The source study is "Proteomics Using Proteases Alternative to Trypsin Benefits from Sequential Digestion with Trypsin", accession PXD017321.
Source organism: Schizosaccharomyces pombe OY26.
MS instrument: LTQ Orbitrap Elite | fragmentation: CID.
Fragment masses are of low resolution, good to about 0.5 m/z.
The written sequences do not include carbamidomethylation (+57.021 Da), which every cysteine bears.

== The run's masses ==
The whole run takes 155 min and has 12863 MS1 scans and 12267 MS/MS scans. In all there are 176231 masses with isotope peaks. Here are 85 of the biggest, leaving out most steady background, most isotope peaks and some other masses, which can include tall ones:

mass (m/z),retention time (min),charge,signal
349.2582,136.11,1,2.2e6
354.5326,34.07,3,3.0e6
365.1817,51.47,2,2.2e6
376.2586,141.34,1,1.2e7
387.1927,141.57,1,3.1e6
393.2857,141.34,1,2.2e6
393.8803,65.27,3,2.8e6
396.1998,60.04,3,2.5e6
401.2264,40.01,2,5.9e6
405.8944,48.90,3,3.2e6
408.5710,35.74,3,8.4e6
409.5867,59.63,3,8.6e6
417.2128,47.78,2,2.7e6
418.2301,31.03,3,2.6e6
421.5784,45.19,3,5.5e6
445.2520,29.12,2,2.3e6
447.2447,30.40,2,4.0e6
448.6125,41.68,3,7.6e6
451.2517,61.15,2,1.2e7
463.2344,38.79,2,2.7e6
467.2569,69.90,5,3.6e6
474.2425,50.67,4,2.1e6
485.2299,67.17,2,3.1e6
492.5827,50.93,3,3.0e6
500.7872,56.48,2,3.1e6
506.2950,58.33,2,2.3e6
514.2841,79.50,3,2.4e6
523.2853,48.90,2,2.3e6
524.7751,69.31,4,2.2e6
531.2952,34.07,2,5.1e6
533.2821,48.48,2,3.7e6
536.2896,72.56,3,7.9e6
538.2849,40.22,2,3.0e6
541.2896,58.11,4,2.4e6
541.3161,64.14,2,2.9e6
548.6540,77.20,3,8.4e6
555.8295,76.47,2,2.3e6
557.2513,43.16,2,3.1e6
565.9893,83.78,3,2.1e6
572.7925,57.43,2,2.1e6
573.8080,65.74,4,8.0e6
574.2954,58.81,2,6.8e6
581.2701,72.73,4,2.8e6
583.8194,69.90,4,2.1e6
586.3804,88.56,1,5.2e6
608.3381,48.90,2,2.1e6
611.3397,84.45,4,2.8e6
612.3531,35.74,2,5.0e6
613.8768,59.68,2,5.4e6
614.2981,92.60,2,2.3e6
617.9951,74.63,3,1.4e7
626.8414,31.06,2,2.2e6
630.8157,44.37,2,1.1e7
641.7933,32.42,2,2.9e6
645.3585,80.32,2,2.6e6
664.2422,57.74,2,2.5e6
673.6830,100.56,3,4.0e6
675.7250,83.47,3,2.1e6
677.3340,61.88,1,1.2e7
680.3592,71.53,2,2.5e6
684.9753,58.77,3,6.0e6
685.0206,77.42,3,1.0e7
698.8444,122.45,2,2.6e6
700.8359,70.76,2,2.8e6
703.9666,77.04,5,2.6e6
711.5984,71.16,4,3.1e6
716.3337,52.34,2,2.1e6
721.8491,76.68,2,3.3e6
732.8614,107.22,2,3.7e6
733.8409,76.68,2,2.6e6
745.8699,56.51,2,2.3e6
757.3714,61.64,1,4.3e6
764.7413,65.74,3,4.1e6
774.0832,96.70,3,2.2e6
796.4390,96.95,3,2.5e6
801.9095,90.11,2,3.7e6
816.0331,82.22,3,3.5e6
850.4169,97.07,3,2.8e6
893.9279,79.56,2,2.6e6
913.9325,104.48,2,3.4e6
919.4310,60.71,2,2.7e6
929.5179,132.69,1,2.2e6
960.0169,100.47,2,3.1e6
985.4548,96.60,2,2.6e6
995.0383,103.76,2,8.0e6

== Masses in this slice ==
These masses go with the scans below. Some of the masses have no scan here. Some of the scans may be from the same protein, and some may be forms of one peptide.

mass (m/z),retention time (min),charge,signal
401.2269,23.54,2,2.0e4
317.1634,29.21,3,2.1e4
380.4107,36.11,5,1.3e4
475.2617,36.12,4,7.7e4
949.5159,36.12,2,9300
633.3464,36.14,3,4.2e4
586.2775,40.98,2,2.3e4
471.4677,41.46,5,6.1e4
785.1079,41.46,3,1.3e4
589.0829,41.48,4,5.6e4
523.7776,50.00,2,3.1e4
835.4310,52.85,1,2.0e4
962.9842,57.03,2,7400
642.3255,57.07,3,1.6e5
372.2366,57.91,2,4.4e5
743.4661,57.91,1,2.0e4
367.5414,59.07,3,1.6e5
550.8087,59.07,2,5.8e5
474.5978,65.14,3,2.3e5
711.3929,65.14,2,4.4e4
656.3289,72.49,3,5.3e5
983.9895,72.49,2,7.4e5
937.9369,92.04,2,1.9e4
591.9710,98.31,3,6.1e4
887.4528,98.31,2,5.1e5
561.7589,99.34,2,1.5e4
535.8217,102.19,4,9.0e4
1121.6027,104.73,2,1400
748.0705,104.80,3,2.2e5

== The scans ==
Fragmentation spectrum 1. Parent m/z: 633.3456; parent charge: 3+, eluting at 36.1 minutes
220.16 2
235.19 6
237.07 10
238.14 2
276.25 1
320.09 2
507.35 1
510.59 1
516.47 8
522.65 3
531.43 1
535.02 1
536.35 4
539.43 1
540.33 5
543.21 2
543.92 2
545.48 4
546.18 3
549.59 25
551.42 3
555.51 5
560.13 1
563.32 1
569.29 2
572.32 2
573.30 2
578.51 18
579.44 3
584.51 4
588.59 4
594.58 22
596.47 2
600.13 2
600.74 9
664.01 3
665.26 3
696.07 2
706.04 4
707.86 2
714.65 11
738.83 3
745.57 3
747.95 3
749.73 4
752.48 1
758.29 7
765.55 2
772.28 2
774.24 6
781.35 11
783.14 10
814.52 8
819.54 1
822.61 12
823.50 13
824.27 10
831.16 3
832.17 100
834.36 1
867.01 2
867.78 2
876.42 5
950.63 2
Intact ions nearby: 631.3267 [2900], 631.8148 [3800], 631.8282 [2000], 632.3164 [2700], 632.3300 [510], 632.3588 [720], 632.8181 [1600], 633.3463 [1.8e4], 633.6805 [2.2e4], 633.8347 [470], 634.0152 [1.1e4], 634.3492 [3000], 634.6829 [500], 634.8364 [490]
Likeliest peptide: VHTAVAKNKRQPYAVSE 0.99
Source protein: Large ribosomal subunit protein uL4A (rpl402, P35679) (or a close relative)
Peak annotations: [(235.19, "y2"), (237.07, "b2"), (320.09, "b3-H2O"), (594.58, "y16-H2O^3"), (600.74, "y16^3"), (665.26, "y6"), (745.57, "y13^2"), (781.35, "y14^2"), (783.14, "b14^2"), (822.61, "y15-H2O^2"), (823.50, "b15-H2O^2")]

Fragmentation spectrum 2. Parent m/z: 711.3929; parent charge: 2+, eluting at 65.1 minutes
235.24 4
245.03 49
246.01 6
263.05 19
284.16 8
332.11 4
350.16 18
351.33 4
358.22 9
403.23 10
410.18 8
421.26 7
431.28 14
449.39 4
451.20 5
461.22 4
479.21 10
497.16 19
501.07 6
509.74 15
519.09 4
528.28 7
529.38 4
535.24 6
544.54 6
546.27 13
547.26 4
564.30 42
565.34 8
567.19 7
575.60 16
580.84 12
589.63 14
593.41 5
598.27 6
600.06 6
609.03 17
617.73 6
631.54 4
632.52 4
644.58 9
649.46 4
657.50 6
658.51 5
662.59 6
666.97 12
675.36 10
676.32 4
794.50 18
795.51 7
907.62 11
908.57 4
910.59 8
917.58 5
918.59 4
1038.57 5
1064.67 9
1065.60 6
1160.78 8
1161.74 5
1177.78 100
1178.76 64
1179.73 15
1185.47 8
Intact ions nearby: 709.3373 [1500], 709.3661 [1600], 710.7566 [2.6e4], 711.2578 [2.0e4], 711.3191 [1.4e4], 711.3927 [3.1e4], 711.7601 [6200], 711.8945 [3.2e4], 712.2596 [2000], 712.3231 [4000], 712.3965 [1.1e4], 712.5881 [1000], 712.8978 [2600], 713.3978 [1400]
Likeliest peptide: AAQLKKNYFLPE 0.99
Source protein: Large ribosomal subunit protein uL4A (rpl402, P35679)
Peak annotations: [(245.03, "y2"), (358.22, "y3"), (589.63, "b10^2"), (666.97, "y11-H2O^2"), (910.59, "y7"), (917.58, "b8"), (1038.57, "y8"), (1064.67, "b9"), (1065.60, "b9 isotope"), (1160.78, "b10-NH3"), (1161.74, "b10-NH3 isotope"), (1177.78, "b10"), (1178.76, "b10 isotope")]

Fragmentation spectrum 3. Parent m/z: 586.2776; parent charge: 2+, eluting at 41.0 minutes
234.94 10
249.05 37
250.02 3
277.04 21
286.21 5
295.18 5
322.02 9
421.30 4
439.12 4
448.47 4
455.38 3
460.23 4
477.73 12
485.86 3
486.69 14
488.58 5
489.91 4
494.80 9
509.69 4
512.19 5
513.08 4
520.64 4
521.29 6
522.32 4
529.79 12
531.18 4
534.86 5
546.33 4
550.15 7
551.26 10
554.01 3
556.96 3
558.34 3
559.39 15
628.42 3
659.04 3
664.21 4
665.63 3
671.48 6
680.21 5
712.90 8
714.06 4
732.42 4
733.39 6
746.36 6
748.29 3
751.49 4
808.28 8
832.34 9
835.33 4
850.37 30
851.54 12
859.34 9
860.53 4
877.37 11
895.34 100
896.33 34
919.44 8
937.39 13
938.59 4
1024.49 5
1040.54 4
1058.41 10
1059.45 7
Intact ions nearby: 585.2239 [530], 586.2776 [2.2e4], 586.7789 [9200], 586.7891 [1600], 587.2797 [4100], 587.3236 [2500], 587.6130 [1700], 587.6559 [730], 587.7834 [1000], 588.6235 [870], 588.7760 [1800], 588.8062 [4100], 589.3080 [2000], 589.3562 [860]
Likeliest peptide: IYSKDGSVSSE 0.99
Source protein: Large ribosomal subunit protein uL4A (rpl402, P35679)
Peak annotations: [(234.94, "y2"), (249.05, "a2"), (277.04, "b2"), (322.02, "y3"), (529.79, "y10^2"), (664.21, "b6"), (680.21, "y7"), (808.28, "y8"), (832.34, "b8-H2O"), (850.37, "b8"), (851.54, "b8 isotope"), (877.37, "y9-H2O"), (895.34, "y9"), (896.33, "y9 isotope"), (919.44, "b9-H2O"), (937.39, "b9"), (938.59, "b9 isotope"), (1024.49, "b10"), (1058.41, "y10"), (1059.45, "y10 isotope")]

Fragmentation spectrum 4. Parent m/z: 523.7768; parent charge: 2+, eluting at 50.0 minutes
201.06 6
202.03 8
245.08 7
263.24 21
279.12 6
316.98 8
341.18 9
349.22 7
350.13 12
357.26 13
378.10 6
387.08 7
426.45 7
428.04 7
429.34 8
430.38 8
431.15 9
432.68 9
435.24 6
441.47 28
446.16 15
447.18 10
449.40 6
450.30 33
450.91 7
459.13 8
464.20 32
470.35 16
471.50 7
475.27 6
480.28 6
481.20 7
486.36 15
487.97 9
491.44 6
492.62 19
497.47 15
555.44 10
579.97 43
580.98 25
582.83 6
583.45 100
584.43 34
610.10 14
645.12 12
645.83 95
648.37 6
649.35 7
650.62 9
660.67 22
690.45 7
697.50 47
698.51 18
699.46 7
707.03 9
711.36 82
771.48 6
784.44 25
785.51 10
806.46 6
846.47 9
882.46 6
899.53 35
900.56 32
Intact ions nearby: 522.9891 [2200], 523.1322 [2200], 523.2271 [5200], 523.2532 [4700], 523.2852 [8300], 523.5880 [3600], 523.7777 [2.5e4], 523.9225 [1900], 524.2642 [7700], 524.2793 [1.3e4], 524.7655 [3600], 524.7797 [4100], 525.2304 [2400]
Likeliest peptide: VTRLINSDE 0.99
Source protein: Large ribosomal subunit protein uL4A (rpl402, P35679) (or a close relative)
Peak annotations: [(201.06, "b2"), (245.08, "y2-H2O"), (263.24, "y2"), (350.13, "y3"), (357.26, "b3"), (446.16, "y4-H2O"), (450.30, "b8^2"), (464.20, "y4"), (470.35, "b4"), (471.50, "b4 isotope"), (555.44, "a5"), (583.45, "b5"), (584.43, "b5 isotope"), (690.45, "y6"), (697.50, "b6"), (698.51, "b6 isotope"), (784.44, "b7"), (785.51, "b7 isotope"), (846.47, "y7"), (882.46, "b8-NH3"), (899.53, "b8")]

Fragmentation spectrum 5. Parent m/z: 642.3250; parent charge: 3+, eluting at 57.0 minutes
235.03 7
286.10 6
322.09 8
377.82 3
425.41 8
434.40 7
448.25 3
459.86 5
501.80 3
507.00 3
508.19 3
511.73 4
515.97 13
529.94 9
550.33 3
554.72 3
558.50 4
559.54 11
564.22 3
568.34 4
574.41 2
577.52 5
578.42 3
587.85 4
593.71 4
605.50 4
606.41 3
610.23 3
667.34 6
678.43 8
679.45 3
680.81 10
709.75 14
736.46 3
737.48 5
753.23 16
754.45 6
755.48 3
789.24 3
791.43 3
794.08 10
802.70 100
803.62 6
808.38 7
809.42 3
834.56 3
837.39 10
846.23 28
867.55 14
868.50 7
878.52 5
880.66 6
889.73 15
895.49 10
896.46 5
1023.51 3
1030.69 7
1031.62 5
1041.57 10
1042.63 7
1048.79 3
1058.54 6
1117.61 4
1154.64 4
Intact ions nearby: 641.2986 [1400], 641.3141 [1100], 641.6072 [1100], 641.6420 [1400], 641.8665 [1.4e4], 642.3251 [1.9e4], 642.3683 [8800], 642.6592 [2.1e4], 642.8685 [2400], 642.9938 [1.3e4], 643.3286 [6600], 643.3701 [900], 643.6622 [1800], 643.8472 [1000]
Against scan 3, this peptide measures about 753.41 Da heavier. Recurring here: scan 3's y2, y3, y8, y9, y10 and y10^2. Shifted by that mass: scan 3's b2 to 1030.69 (b10 here).
Likeliest peptide: AAARPTVSIYSKDGSVSSE 0.99
Source protein: Large ribosomal subunit protein uL4A (rpl402, P35679)
Peak annotations: [(235.03, "y2"), (322.09, "y3"), (434.40, "b9^2"), (448.25, "y9^2"), (508.19, "y5"), (515.97, "b10^2"), (529.94, "y10^2"), (559.54, "b11^2"), (568.34, "b6"), (667.34, "b7"), (680.81, "b13^2"), (709.75, "b14^2"), (736.46, "b8-H2O"), (753.23, "b15^2"), (802.70, "b16^2"), (808.38, "y8"), (809.42, "y8 isotope"), (837.39, "b17-NH3^2 or b17-H2O^2"), (846.23, "b17^2"), (867.55, "b9"), (868.50, "b9 isotope"), (889.73, "b18^2"), (895.49, "y9"), (896.46, "y9 isotope"), (1030.69, "b10"), (1031.62, "b10 isotope"), (1041.57, "y10-NH3"), (1042.63, "y10-NH3 isotope"), (1058.54, "y10"), (1117.61, "b11")]

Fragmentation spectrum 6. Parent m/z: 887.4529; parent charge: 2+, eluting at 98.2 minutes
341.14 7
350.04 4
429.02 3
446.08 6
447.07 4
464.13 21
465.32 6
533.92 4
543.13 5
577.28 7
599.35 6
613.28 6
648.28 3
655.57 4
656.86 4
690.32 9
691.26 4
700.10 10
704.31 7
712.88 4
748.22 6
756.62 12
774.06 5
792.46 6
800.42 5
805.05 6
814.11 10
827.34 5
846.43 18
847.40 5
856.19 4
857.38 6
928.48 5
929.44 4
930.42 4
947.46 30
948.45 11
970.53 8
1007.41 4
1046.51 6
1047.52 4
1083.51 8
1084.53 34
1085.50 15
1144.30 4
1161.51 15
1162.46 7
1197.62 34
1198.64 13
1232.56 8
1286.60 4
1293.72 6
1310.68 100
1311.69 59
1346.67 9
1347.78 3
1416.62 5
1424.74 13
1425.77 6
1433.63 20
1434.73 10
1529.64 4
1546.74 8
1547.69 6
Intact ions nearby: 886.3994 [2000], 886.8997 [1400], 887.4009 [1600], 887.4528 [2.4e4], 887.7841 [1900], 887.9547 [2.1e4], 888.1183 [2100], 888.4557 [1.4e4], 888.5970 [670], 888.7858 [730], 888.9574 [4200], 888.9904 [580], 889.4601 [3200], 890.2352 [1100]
Compared with scan 4, the neutral mass is about 727.35 Da heavier. The peaks in common include that scan's y3, y4, y6 and y7. Moved by the same mass: that scan's b2 to 928.48 (b9 here), b3 to 1084.53 (b10 here), b4 to 1197.62 (b11 here), b5 to 1310.68 (b12 here), b6 to 1424.74 (b13 here).
Likeliest peptide: NIISNADVTRLINSDE 0.99
Source protein: Large ribosomal subunit protein uL4A (rpl402, P35679) (or a close relative)
Peak annotations: [(341.14, "b3"), (350.04, "y3"), (446.08, "y4-H2O"), (464.13, "y4"), (465.32, "y4 isotope"), (577.28, "y5"), (613.28, "b6"), (690.32, "y6"), (691.26, "y6 isotope"), (756.62, "b14^2"), (774.06, "y14^2"), (814.11, "b15^2"), (827.34, "b8"), (846.43, "y7"), (847.40, "y7 isotope"), (928.48, "b9"), (947.46, "y8"), (948.45, "y8 isotope"), (1046.51, "y9"), (1047.52, "y9 isotope"), (1084.53, "b10"), (1085.50, "b10 isotope"), (1161.51, "y10"), (1162.46, "y10 isotope"), (1197.62, "b11"), (1198.64, "b11 isotope"), (1232.56, "y11"), (1293.72, "b12-NH3"), (1310.68, "b12"), (1311.69, "b12 isotope"), (1346.67, "y12"), (1347.78, "y12 isotope"), (1416.62, "y13-NH3"), (1424.74, "b13"), (1425.77, "b13 isotope"), (1433.63, "y13"), (1434.73, "y13 isotope"), (1529.64, "y14-NH3"), (1546.74, "y14"), (1547.69, "y14 isotope")]

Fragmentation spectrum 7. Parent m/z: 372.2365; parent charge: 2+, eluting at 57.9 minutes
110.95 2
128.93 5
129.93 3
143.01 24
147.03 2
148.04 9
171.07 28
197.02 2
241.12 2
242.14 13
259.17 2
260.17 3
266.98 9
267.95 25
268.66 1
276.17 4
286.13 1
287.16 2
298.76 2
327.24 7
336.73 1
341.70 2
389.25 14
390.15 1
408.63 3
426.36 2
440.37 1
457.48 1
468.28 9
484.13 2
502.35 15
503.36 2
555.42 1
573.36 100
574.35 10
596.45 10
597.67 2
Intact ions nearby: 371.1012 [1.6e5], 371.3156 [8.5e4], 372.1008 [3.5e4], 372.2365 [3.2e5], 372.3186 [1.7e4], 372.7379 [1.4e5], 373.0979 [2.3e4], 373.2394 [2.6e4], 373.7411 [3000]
Likeliest peptide: AVALLKE 0.99
Source protein: Large ribosomal subunit protein uL4A (rpl402, P35679) (or a close relative)
Peak annotations: [(143.01, "a2"), (148.04, "y1"), (171.07, "b2"), (242.14, "b3"), (259.17, "y2-NH3"), (276.17, "y2"), (327.24, "a4"), (389.25, "y3"), (390.15, "y3 isotope"), (468.28, "b5"), (502.35, "y4"), (503.36, "y4 isotope"), (573.36, "y5"), (574.35, "y5 isotope"), (596.45, "b6")]

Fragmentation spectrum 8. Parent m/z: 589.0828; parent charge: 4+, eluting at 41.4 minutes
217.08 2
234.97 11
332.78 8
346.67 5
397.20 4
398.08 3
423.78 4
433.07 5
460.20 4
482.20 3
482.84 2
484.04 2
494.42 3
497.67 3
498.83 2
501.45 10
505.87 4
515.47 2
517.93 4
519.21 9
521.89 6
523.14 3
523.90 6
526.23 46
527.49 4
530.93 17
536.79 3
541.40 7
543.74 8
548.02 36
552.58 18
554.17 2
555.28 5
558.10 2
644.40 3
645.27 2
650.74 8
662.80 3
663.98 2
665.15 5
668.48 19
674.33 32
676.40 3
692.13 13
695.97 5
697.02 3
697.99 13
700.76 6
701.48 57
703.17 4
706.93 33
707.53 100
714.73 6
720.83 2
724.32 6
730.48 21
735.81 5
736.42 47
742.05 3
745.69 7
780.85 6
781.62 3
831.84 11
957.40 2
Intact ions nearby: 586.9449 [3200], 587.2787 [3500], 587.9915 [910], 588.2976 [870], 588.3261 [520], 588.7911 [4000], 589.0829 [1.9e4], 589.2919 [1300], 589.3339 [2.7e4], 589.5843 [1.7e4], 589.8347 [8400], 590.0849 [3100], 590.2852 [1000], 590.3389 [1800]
Likeliest peptide: LVRSVHTAVAKNKRQPYAVSE 0.99
Source protein: Large ribosomal subunit protein uL4A (rpl402, P35679) (or a close relative)
Peak annotations: [(217.08, "y2-H2O"), (234.97, "y2"), (517.93, "b10^2"), (555.28, "b5"), (674.33, "b18^3 or b6-H2O"), (692.13, "b6"), (695.97, "y12^2"), (707.53, "b19^3"), (736.42, "b20^3 or y13-H2O^2"), (831.84, "y15^2")]

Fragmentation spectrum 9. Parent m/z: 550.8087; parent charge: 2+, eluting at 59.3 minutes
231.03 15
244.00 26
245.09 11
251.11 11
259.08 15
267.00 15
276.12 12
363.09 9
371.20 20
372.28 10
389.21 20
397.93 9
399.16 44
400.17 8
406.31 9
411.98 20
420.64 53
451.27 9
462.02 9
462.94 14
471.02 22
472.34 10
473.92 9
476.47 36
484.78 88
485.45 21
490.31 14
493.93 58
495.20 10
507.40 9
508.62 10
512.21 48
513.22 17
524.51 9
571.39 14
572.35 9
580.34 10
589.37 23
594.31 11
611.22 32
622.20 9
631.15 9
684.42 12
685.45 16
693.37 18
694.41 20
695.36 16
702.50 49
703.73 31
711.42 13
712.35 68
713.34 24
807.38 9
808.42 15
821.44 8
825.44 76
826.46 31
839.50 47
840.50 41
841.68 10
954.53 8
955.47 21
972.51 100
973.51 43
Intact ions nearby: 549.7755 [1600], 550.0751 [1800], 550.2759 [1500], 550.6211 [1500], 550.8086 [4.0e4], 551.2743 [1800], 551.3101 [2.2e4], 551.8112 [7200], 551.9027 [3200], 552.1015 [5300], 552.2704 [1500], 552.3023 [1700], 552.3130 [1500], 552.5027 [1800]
Likeliest peptide: KFLTVLHEN 0.99
Source protein: Large ribosomal subunit protein uL4A (rpl402, P35679)
Peak annotations: [(259.08, "b2-NH3"), (276.12, "b2"), (371.20, "b3-H2O"), (389.21, "b3"), (399.16, "y3"), (400.17, "y3 isotope"), (472.34, "b4-H2O"), (484.78, "b8^2"), (490.31, "b4"), (495.20, "y4-NH3"), (512.21, "y4"), (513.22, "y4 isotope"), (571.39, "b5-H2O"), (589.37, "b5"), (594.31, "y5-NH3"), (611.22, "y5"), (684.42, "b6-H2O"), (685.45, "b6-NH3"), (702.50, "b6"), (712.35, "y6"), (713.34, "y6 isotope"), (808.42, "y7-NH3"), (821.44, "b7-H2O"), (825.44, "y7"), (826.46, "y7 isotope"), (839.50, "b7"), (954.53, "y8-H2O"), (955.47, "y8-NH3"), (972.51, "y8"), (973.51, "y8 isotope")]

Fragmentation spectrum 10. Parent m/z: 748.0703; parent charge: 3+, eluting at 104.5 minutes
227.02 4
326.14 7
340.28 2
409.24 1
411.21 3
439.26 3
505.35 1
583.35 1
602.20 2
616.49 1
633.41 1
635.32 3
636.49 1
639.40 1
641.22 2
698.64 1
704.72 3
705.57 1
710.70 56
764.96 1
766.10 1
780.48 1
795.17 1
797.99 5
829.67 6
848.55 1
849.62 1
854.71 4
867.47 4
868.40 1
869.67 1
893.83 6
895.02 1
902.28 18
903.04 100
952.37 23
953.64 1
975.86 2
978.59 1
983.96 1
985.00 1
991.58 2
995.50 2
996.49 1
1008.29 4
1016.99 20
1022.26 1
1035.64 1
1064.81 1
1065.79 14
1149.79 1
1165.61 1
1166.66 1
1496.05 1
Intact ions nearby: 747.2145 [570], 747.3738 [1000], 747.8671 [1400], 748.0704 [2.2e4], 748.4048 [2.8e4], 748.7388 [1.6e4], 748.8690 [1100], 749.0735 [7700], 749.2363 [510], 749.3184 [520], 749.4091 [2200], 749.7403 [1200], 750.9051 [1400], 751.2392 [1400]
Likeliest peptide: IPEVPLVVDDAVQSFQKTKE 0.99
Source protein: Large ribosomal subunit protein uL4A (rpl402, P35679) (or a close relative)
Peak annotations: [(340.28, "b3"), (411.21, "a4"), (439.26, "b4"), (602.20, "y16^3"), (635.32, "y17^3"), (641.22, "y11^2"), (710.70, "y19^3"), (829.67, "b8-H2O"), (867.47, "y7"), (868.40, "y7 isotope"), (902.28, "y16^2"), (952.37, "y17^2"), (995.50, "y8"), (996.49, "y8 isotope"), (1016.99, "y18^2")]

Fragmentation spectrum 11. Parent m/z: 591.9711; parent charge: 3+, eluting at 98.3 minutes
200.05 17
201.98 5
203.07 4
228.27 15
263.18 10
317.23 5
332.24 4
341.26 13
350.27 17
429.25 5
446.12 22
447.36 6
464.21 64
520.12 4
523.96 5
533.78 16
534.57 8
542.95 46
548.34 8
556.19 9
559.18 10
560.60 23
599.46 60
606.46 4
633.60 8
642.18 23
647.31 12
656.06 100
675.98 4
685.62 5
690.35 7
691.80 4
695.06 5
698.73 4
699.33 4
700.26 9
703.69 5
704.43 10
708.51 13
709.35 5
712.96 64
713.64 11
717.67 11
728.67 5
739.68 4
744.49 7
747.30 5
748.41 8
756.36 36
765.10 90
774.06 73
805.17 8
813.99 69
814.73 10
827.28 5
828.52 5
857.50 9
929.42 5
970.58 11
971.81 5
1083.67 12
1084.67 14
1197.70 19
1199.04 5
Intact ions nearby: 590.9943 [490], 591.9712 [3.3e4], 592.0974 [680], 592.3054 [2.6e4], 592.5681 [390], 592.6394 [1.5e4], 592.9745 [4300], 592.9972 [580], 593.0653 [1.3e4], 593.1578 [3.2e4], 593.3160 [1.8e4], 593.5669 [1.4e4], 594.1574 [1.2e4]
The same neutral mass as scan 6, in a different charge state and at about the same time. The peaks in common include scan 6's b10, b11, b14^2, b15^2, y3, y4, y6 and y14^2.
Likeliest peptide: NIISNADVTRLINSDE 0.99
Source protein: Large ribosomal subunit protein uL4A (rpl402, P35679) (or a close relative)
Peak annotations: [(228.27, "b2"), (263.18, "y2"), (332.24, "y3-H2O"), (341.26, "b3"), (350.27, "y3"), (446.12, "y4-H2O"), (464.21, "y4"), (523.96, "y9^2"), (533.78, "b10-H2O^2"), (542.95, "b10^2"), (599.46, "b11^2"), (656.06, "b12^2"), (690.35, "y6"), (708.51, "y13-H2O^2"), (712.96, "b13^2"), (717.67, "y13^2"), (756.36, "b14^2"), (765.10, "y14-H2O^2"), (774.06, "y14^2"), (805.17, "b15-H2O^2"), (813.99, "b15^2"), (828.52, "y7-H2O"), (1084.67, "b10"), (1197.70, "b11")]

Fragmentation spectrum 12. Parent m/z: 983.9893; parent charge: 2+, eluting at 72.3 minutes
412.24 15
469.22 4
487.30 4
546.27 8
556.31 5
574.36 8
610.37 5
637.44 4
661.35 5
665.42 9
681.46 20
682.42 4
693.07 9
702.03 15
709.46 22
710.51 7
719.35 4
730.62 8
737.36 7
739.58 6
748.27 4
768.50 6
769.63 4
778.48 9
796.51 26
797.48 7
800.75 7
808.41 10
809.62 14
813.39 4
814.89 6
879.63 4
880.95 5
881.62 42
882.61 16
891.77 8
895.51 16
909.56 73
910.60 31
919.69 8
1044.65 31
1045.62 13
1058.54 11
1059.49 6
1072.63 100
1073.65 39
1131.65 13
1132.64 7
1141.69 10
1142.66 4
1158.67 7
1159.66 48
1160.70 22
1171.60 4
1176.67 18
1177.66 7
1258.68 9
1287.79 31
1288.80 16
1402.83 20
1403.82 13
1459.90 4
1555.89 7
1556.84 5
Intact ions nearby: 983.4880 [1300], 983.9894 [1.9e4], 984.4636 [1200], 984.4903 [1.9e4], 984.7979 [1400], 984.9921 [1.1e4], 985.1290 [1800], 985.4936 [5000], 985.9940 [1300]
Relative to scan 5, the neutral mass is about 42.01 Da heavier. Recurring here: that scan's y8, y9 and y10. Shifted by that mass: scan 5's b6 to 610.37, b7 to 709.46, b9 to 909.56, b10 to 1072.63, b11 to 1159.66.
Likeliest peptide: (+42.01)-AAARPTVSIYSKDGSVSSE 0.99
Source protein: Large ribosomal subunit protein uL4A (rpl402, P35679)
Peak annotations: [(412.24, "b4"), (610.37, "b6"), (681.46, "a7"), (702.03, "b13^2"), (709.46, "b7"), (710.51, "b7 isotope"), (768.50, "a8"), (778.48, "b8-H2O"), (796.51, "b8"), (797.48, "b8 isotope"), (808.41, "y8"), (881.62, "a9"), (895.51, "y9"), (909.56, "b9"), (910.60, "b9 isotope"), (1044.65, "a10"), (1058.54, "y10"), (1059.49, "y10 isotope"), (1072.63, "b10"), (1073.65, "b10 isotope"), (1131.65, "a11"), (1141.69, "b11-H2O"), (1159.66, "b11"), (1160.70, "b11 isotope"), (1171.60, "y11"), (1258.68, "y12"), (1287.79, "b12"), (1288.80, "b12 isotope"), (1402.83, "b13"), (1403.82, "b13 isotope"), (1459.90, "b14"), (1555.89, "y15"), (1556.84, "y15 isotope")]

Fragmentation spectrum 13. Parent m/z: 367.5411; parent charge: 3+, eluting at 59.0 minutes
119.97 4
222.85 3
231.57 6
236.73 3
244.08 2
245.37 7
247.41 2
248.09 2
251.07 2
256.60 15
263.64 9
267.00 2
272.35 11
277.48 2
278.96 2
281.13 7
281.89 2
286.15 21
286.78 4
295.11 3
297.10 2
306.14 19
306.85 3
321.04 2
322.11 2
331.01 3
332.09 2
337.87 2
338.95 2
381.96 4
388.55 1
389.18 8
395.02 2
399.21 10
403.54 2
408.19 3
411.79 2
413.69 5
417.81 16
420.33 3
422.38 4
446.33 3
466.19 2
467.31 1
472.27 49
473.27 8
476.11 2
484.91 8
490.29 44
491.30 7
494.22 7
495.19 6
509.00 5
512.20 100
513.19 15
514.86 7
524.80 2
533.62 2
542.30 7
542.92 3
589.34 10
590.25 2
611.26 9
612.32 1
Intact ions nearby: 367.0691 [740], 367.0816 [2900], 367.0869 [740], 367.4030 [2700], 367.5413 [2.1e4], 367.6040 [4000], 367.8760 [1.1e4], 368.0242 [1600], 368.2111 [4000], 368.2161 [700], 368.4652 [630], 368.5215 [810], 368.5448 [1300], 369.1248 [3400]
The same neutral mass as scan 9, at another charge and at about the same time. Shared peaks include that scan's b3, b4, b5, b8^2, y3, y4 and y5.
Likeliest peptide: KFLTVLHEN 0.99
Source protein: Large ribosomal subunit protein uL4A (rpl402, P35679)
Peak annotations: [(119.97, "immonium F"), (256.60, "y4^2"), (286.15, "b5-H2O^2"), (295.11, "b5^2"), (306.14, "y5^2"), (389.18, "b3"), (399.21, "y3"), (420.33, "b7^2"), (472.27, "b4-H2O"), (473.27, "b4-H2O isotope"), (484.91, "b8^2"), (490.29, "b4"), (491.30, "b4 isotope"), (494.22, "y4-H2O"), (512.20, "y4"), (513.19, "y4 isotope"), (589.34, "b5"), (590.25, "b5 isotope"), (611.26, "y5"), (612.32, "y5 isotope")]

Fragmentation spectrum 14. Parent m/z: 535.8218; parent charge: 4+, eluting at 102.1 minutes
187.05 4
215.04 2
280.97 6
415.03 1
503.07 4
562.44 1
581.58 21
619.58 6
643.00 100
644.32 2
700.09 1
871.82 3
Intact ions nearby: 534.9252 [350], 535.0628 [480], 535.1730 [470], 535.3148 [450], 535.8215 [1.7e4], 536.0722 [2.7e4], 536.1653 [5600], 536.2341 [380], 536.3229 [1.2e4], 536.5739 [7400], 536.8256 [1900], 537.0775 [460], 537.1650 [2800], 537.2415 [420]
Likeliest peptide: TLALPFVFKAPIRPDLVRS 0.40; alternatively TIALPFVFKAPIRPDLVRS 0.40
Mass alone cannot separate the I and L versions.
Source protein: Large ribosomal subunit protein uL4A (rpl402, P35679) (or a close relative), if the peptide is right
Peak annotations (first sequence): [(187.05, "a2"), (215.04, "b2"), (581.58, "y15^3"), (643.00, "y17^3"), (871.82, "y15^2")]

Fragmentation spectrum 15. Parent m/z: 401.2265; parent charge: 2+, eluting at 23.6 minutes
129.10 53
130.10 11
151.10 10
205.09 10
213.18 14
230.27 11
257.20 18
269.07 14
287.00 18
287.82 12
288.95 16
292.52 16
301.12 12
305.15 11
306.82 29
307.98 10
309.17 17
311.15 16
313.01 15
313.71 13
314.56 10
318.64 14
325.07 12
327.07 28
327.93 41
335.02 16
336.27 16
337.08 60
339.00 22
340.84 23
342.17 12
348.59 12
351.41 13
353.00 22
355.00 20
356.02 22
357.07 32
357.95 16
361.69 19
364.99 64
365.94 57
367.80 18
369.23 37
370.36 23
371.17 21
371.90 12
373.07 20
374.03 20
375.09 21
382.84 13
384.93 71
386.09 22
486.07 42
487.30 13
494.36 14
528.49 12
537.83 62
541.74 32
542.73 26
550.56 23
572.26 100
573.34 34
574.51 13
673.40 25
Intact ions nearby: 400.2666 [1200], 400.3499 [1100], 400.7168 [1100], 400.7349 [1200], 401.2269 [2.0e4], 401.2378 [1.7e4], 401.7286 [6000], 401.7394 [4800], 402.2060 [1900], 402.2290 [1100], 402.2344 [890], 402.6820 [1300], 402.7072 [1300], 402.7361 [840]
Likeliest peptide: KTPKAAGE 0.75
Source protein: Large ribosomal subunit protein uL4A (rpl402, P35679) (or a close relative), if the peptide is right
Peak annotations: [(205.09, "y2"), (213.18, "b2-NH3"), (230.27, "b2"), (309.17, "b3-H2O"), (327.07, "b3"), (337.08, "y7^2"), (572.26, "y6"), (573.34, "y6 isotope"), (673.40, "y7")]

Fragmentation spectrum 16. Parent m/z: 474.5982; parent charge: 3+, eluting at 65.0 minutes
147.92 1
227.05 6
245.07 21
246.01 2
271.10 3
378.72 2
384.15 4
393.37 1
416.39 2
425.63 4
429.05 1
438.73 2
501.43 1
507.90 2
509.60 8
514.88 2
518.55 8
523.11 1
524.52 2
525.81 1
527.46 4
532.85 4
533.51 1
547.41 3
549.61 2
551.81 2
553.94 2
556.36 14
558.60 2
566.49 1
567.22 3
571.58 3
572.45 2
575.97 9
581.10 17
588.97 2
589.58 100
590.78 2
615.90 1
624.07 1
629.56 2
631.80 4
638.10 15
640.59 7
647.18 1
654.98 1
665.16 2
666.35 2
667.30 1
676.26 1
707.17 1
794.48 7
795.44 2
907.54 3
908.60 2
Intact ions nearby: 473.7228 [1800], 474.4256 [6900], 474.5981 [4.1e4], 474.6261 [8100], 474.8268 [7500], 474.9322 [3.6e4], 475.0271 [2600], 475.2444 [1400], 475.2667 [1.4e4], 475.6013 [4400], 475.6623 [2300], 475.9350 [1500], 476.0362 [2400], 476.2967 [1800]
Likeliest peptide: AAQLKKNYFLPE 0.99
Source protein: Large ribosomal subunit protein uL4A (rpl402, P35679)
Peak annotations: [(227.05, "y2-H2O"), (245.07, "y2"), (271.10, "b3"), (384.15, "b4"), (532.85, "b9^2"), (575.97, "y9^2"), (589.58, "b10^2"), (638.10, "b11^2")]

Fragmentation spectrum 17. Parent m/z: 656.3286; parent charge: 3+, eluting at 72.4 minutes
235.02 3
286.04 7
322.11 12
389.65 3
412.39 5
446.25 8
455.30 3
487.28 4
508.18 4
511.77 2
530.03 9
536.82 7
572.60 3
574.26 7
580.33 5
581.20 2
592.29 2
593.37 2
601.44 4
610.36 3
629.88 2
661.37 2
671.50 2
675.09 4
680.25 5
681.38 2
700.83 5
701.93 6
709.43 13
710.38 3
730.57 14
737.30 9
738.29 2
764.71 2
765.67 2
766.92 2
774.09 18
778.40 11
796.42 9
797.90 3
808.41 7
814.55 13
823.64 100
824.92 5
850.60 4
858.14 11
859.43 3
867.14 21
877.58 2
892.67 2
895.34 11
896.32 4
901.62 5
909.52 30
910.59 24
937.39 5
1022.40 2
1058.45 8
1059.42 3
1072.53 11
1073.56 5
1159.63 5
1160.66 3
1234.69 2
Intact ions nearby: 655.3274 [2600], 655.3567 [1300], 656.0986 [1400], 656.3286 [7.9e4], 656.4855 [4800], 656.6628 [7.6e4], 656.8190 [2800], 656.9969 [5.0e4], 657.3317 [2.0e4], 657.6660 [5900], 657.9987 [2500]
The same neutral mass as scan 12, at another charge and at about the same time. Recurring here: scan 12's b8, b9, b10, b11, b13^2, y8, y9 and y10.
Likeliest peptide: (+42.01)-AAARPTVSIYSKDGSVSSE 0.99
Source protein: Large ribosomal subunit protein uL4A (rpl402, P35679)
Peak annotations: [(235.02, "y2"), (322.11, "y3"), (446.25, "b9-H2O^2"), (455.30, "b9^2"), (508.18, "y5"), (530.03, "y10^2"), (536.82, "b10^2"), (580.33, "b11^2"), (592.29, "b6-H2O"), (593.37, "b6-NH3"), (610.36, "b6"), (629.88, "y12^2"), (680.25, "y7"), (681.38, "y7 isotope"), (701.93, "b13^2"), (709.43, "b7"), (710.38, "b7 isotope"), (730.57, "b14^2"), (774.09, "b15^2"), (778.40, "y15^2 or b8-H2O"), (796.42, "b8"), (808.41, "y8"), (814.55, "b16-H2O^2"), (823.64, "b16^2"), (858.14, "b17-H2O^2"), (867.14, "b17^2"), (895.34, "y9"), (896.32, "y9 isotope"), (909.52, "b9"), (1058.45, "y10"), (1059.42, "y10 isotope"), (1072.53, "b10"), (1073.56, "b10 isotope"), (1159.63, "b11"), (1160.66, "b11 isotope")]

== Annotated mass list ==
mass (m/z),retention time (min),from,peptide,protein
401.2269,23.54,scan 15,KTPKAAGE (uncertain),"rpl402 (or a close relative), if the peptide is right"
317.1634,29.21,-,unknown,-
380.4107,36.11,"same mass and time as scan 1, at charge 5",VHTAVAKNKRQPYAVSE,rpl402 (or a close relative)
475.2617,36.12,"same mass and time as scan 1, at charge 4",VHTAVAKNKRQPYAVSE,rpl402 (or a close relative)
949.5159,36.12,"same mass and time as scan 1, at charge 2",VHTAVAKNKRQPYAVSE,rpl402 (or a close relative)
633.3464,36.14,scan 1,VHTAVAKNKRQPYAVSE,rpl402 (or a close relative)
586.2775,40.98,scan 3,IYSKDGSVSSE,rpl402
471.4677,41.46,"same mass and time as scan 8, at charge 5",LVRSVHTAVAKNKRQPYAVSE,rpl402 (or a close relative)
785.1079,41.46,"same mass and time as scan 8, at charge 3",LVRSVHTAVAKNKRQPYAVSE,rpl402 (or a close relative)
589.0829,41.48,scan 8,LVRSVHTAVAKNKRQPYAVSE,rpl402 (or a close relative)
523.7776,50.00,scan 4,VTRLINSDE,rpl402 (or a close relative)
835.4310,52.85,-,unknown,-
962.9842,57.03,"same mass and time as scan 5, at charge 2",AAARPTVSIYSKDGSVSSE,rpl402
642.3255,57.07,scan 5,AAARPTVSIYSKDGSVSSE,rpl402
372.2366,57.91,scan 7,AVALLKE,rpl402 (or a close relative)
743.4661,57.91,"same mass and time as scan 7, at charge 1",AVALLKE,rpl402 (or a close relative)
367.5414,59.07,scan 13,KFLTVLHEN,rpl402
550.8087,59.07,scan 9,KFLTVLHEN,rpl402
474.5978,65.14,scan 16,AAQLKKNYFLPE,rpl402
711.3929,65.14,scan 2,AAQLKKNYFLPE,rpl402
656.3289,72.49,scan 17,(+42.01)-AAARPTVSIYSKDGSVSSE,rpl402
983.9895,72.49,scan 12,(+42.01)-AAARPTVSIYSKDGSVSSE,rpl402
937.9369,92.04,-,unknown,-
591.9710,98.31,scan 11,NIISNADVTRLINSDE,rpl402 (or a close relative)
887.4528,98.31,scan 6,NIISNADVTRLINSDE,rpl402 (or a close relative)
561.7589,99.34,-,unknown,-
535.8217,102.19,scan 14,TLALPFVFKAPIRPDLVRS (only a guess),"rpl402 (or a close relative), if the peptide is right"
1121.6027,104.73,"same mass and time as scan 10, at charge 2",IPEVPLVVDDAVQSFQKTKE,rpl402 (or a close relative)
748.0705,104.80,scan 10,IPEVPLVVDDAVQSFQKTKE,rpl402 (or a close relative)

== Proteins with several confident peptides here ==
- Scans 1, 2, 3, 4, 5, 6, 7, 8, 9, 10, 11, 12, 13, 16 and 17: 10 peptides of Large ribosomal subunit protein uL4A (rpl402, P35679). These scans cover residues 2-20, 36-56, 147-173, 270-297 and 355-363 of its 363 residues. 6 of the peptides could also come from a close relative. Scans 14 and 15 may belong here too.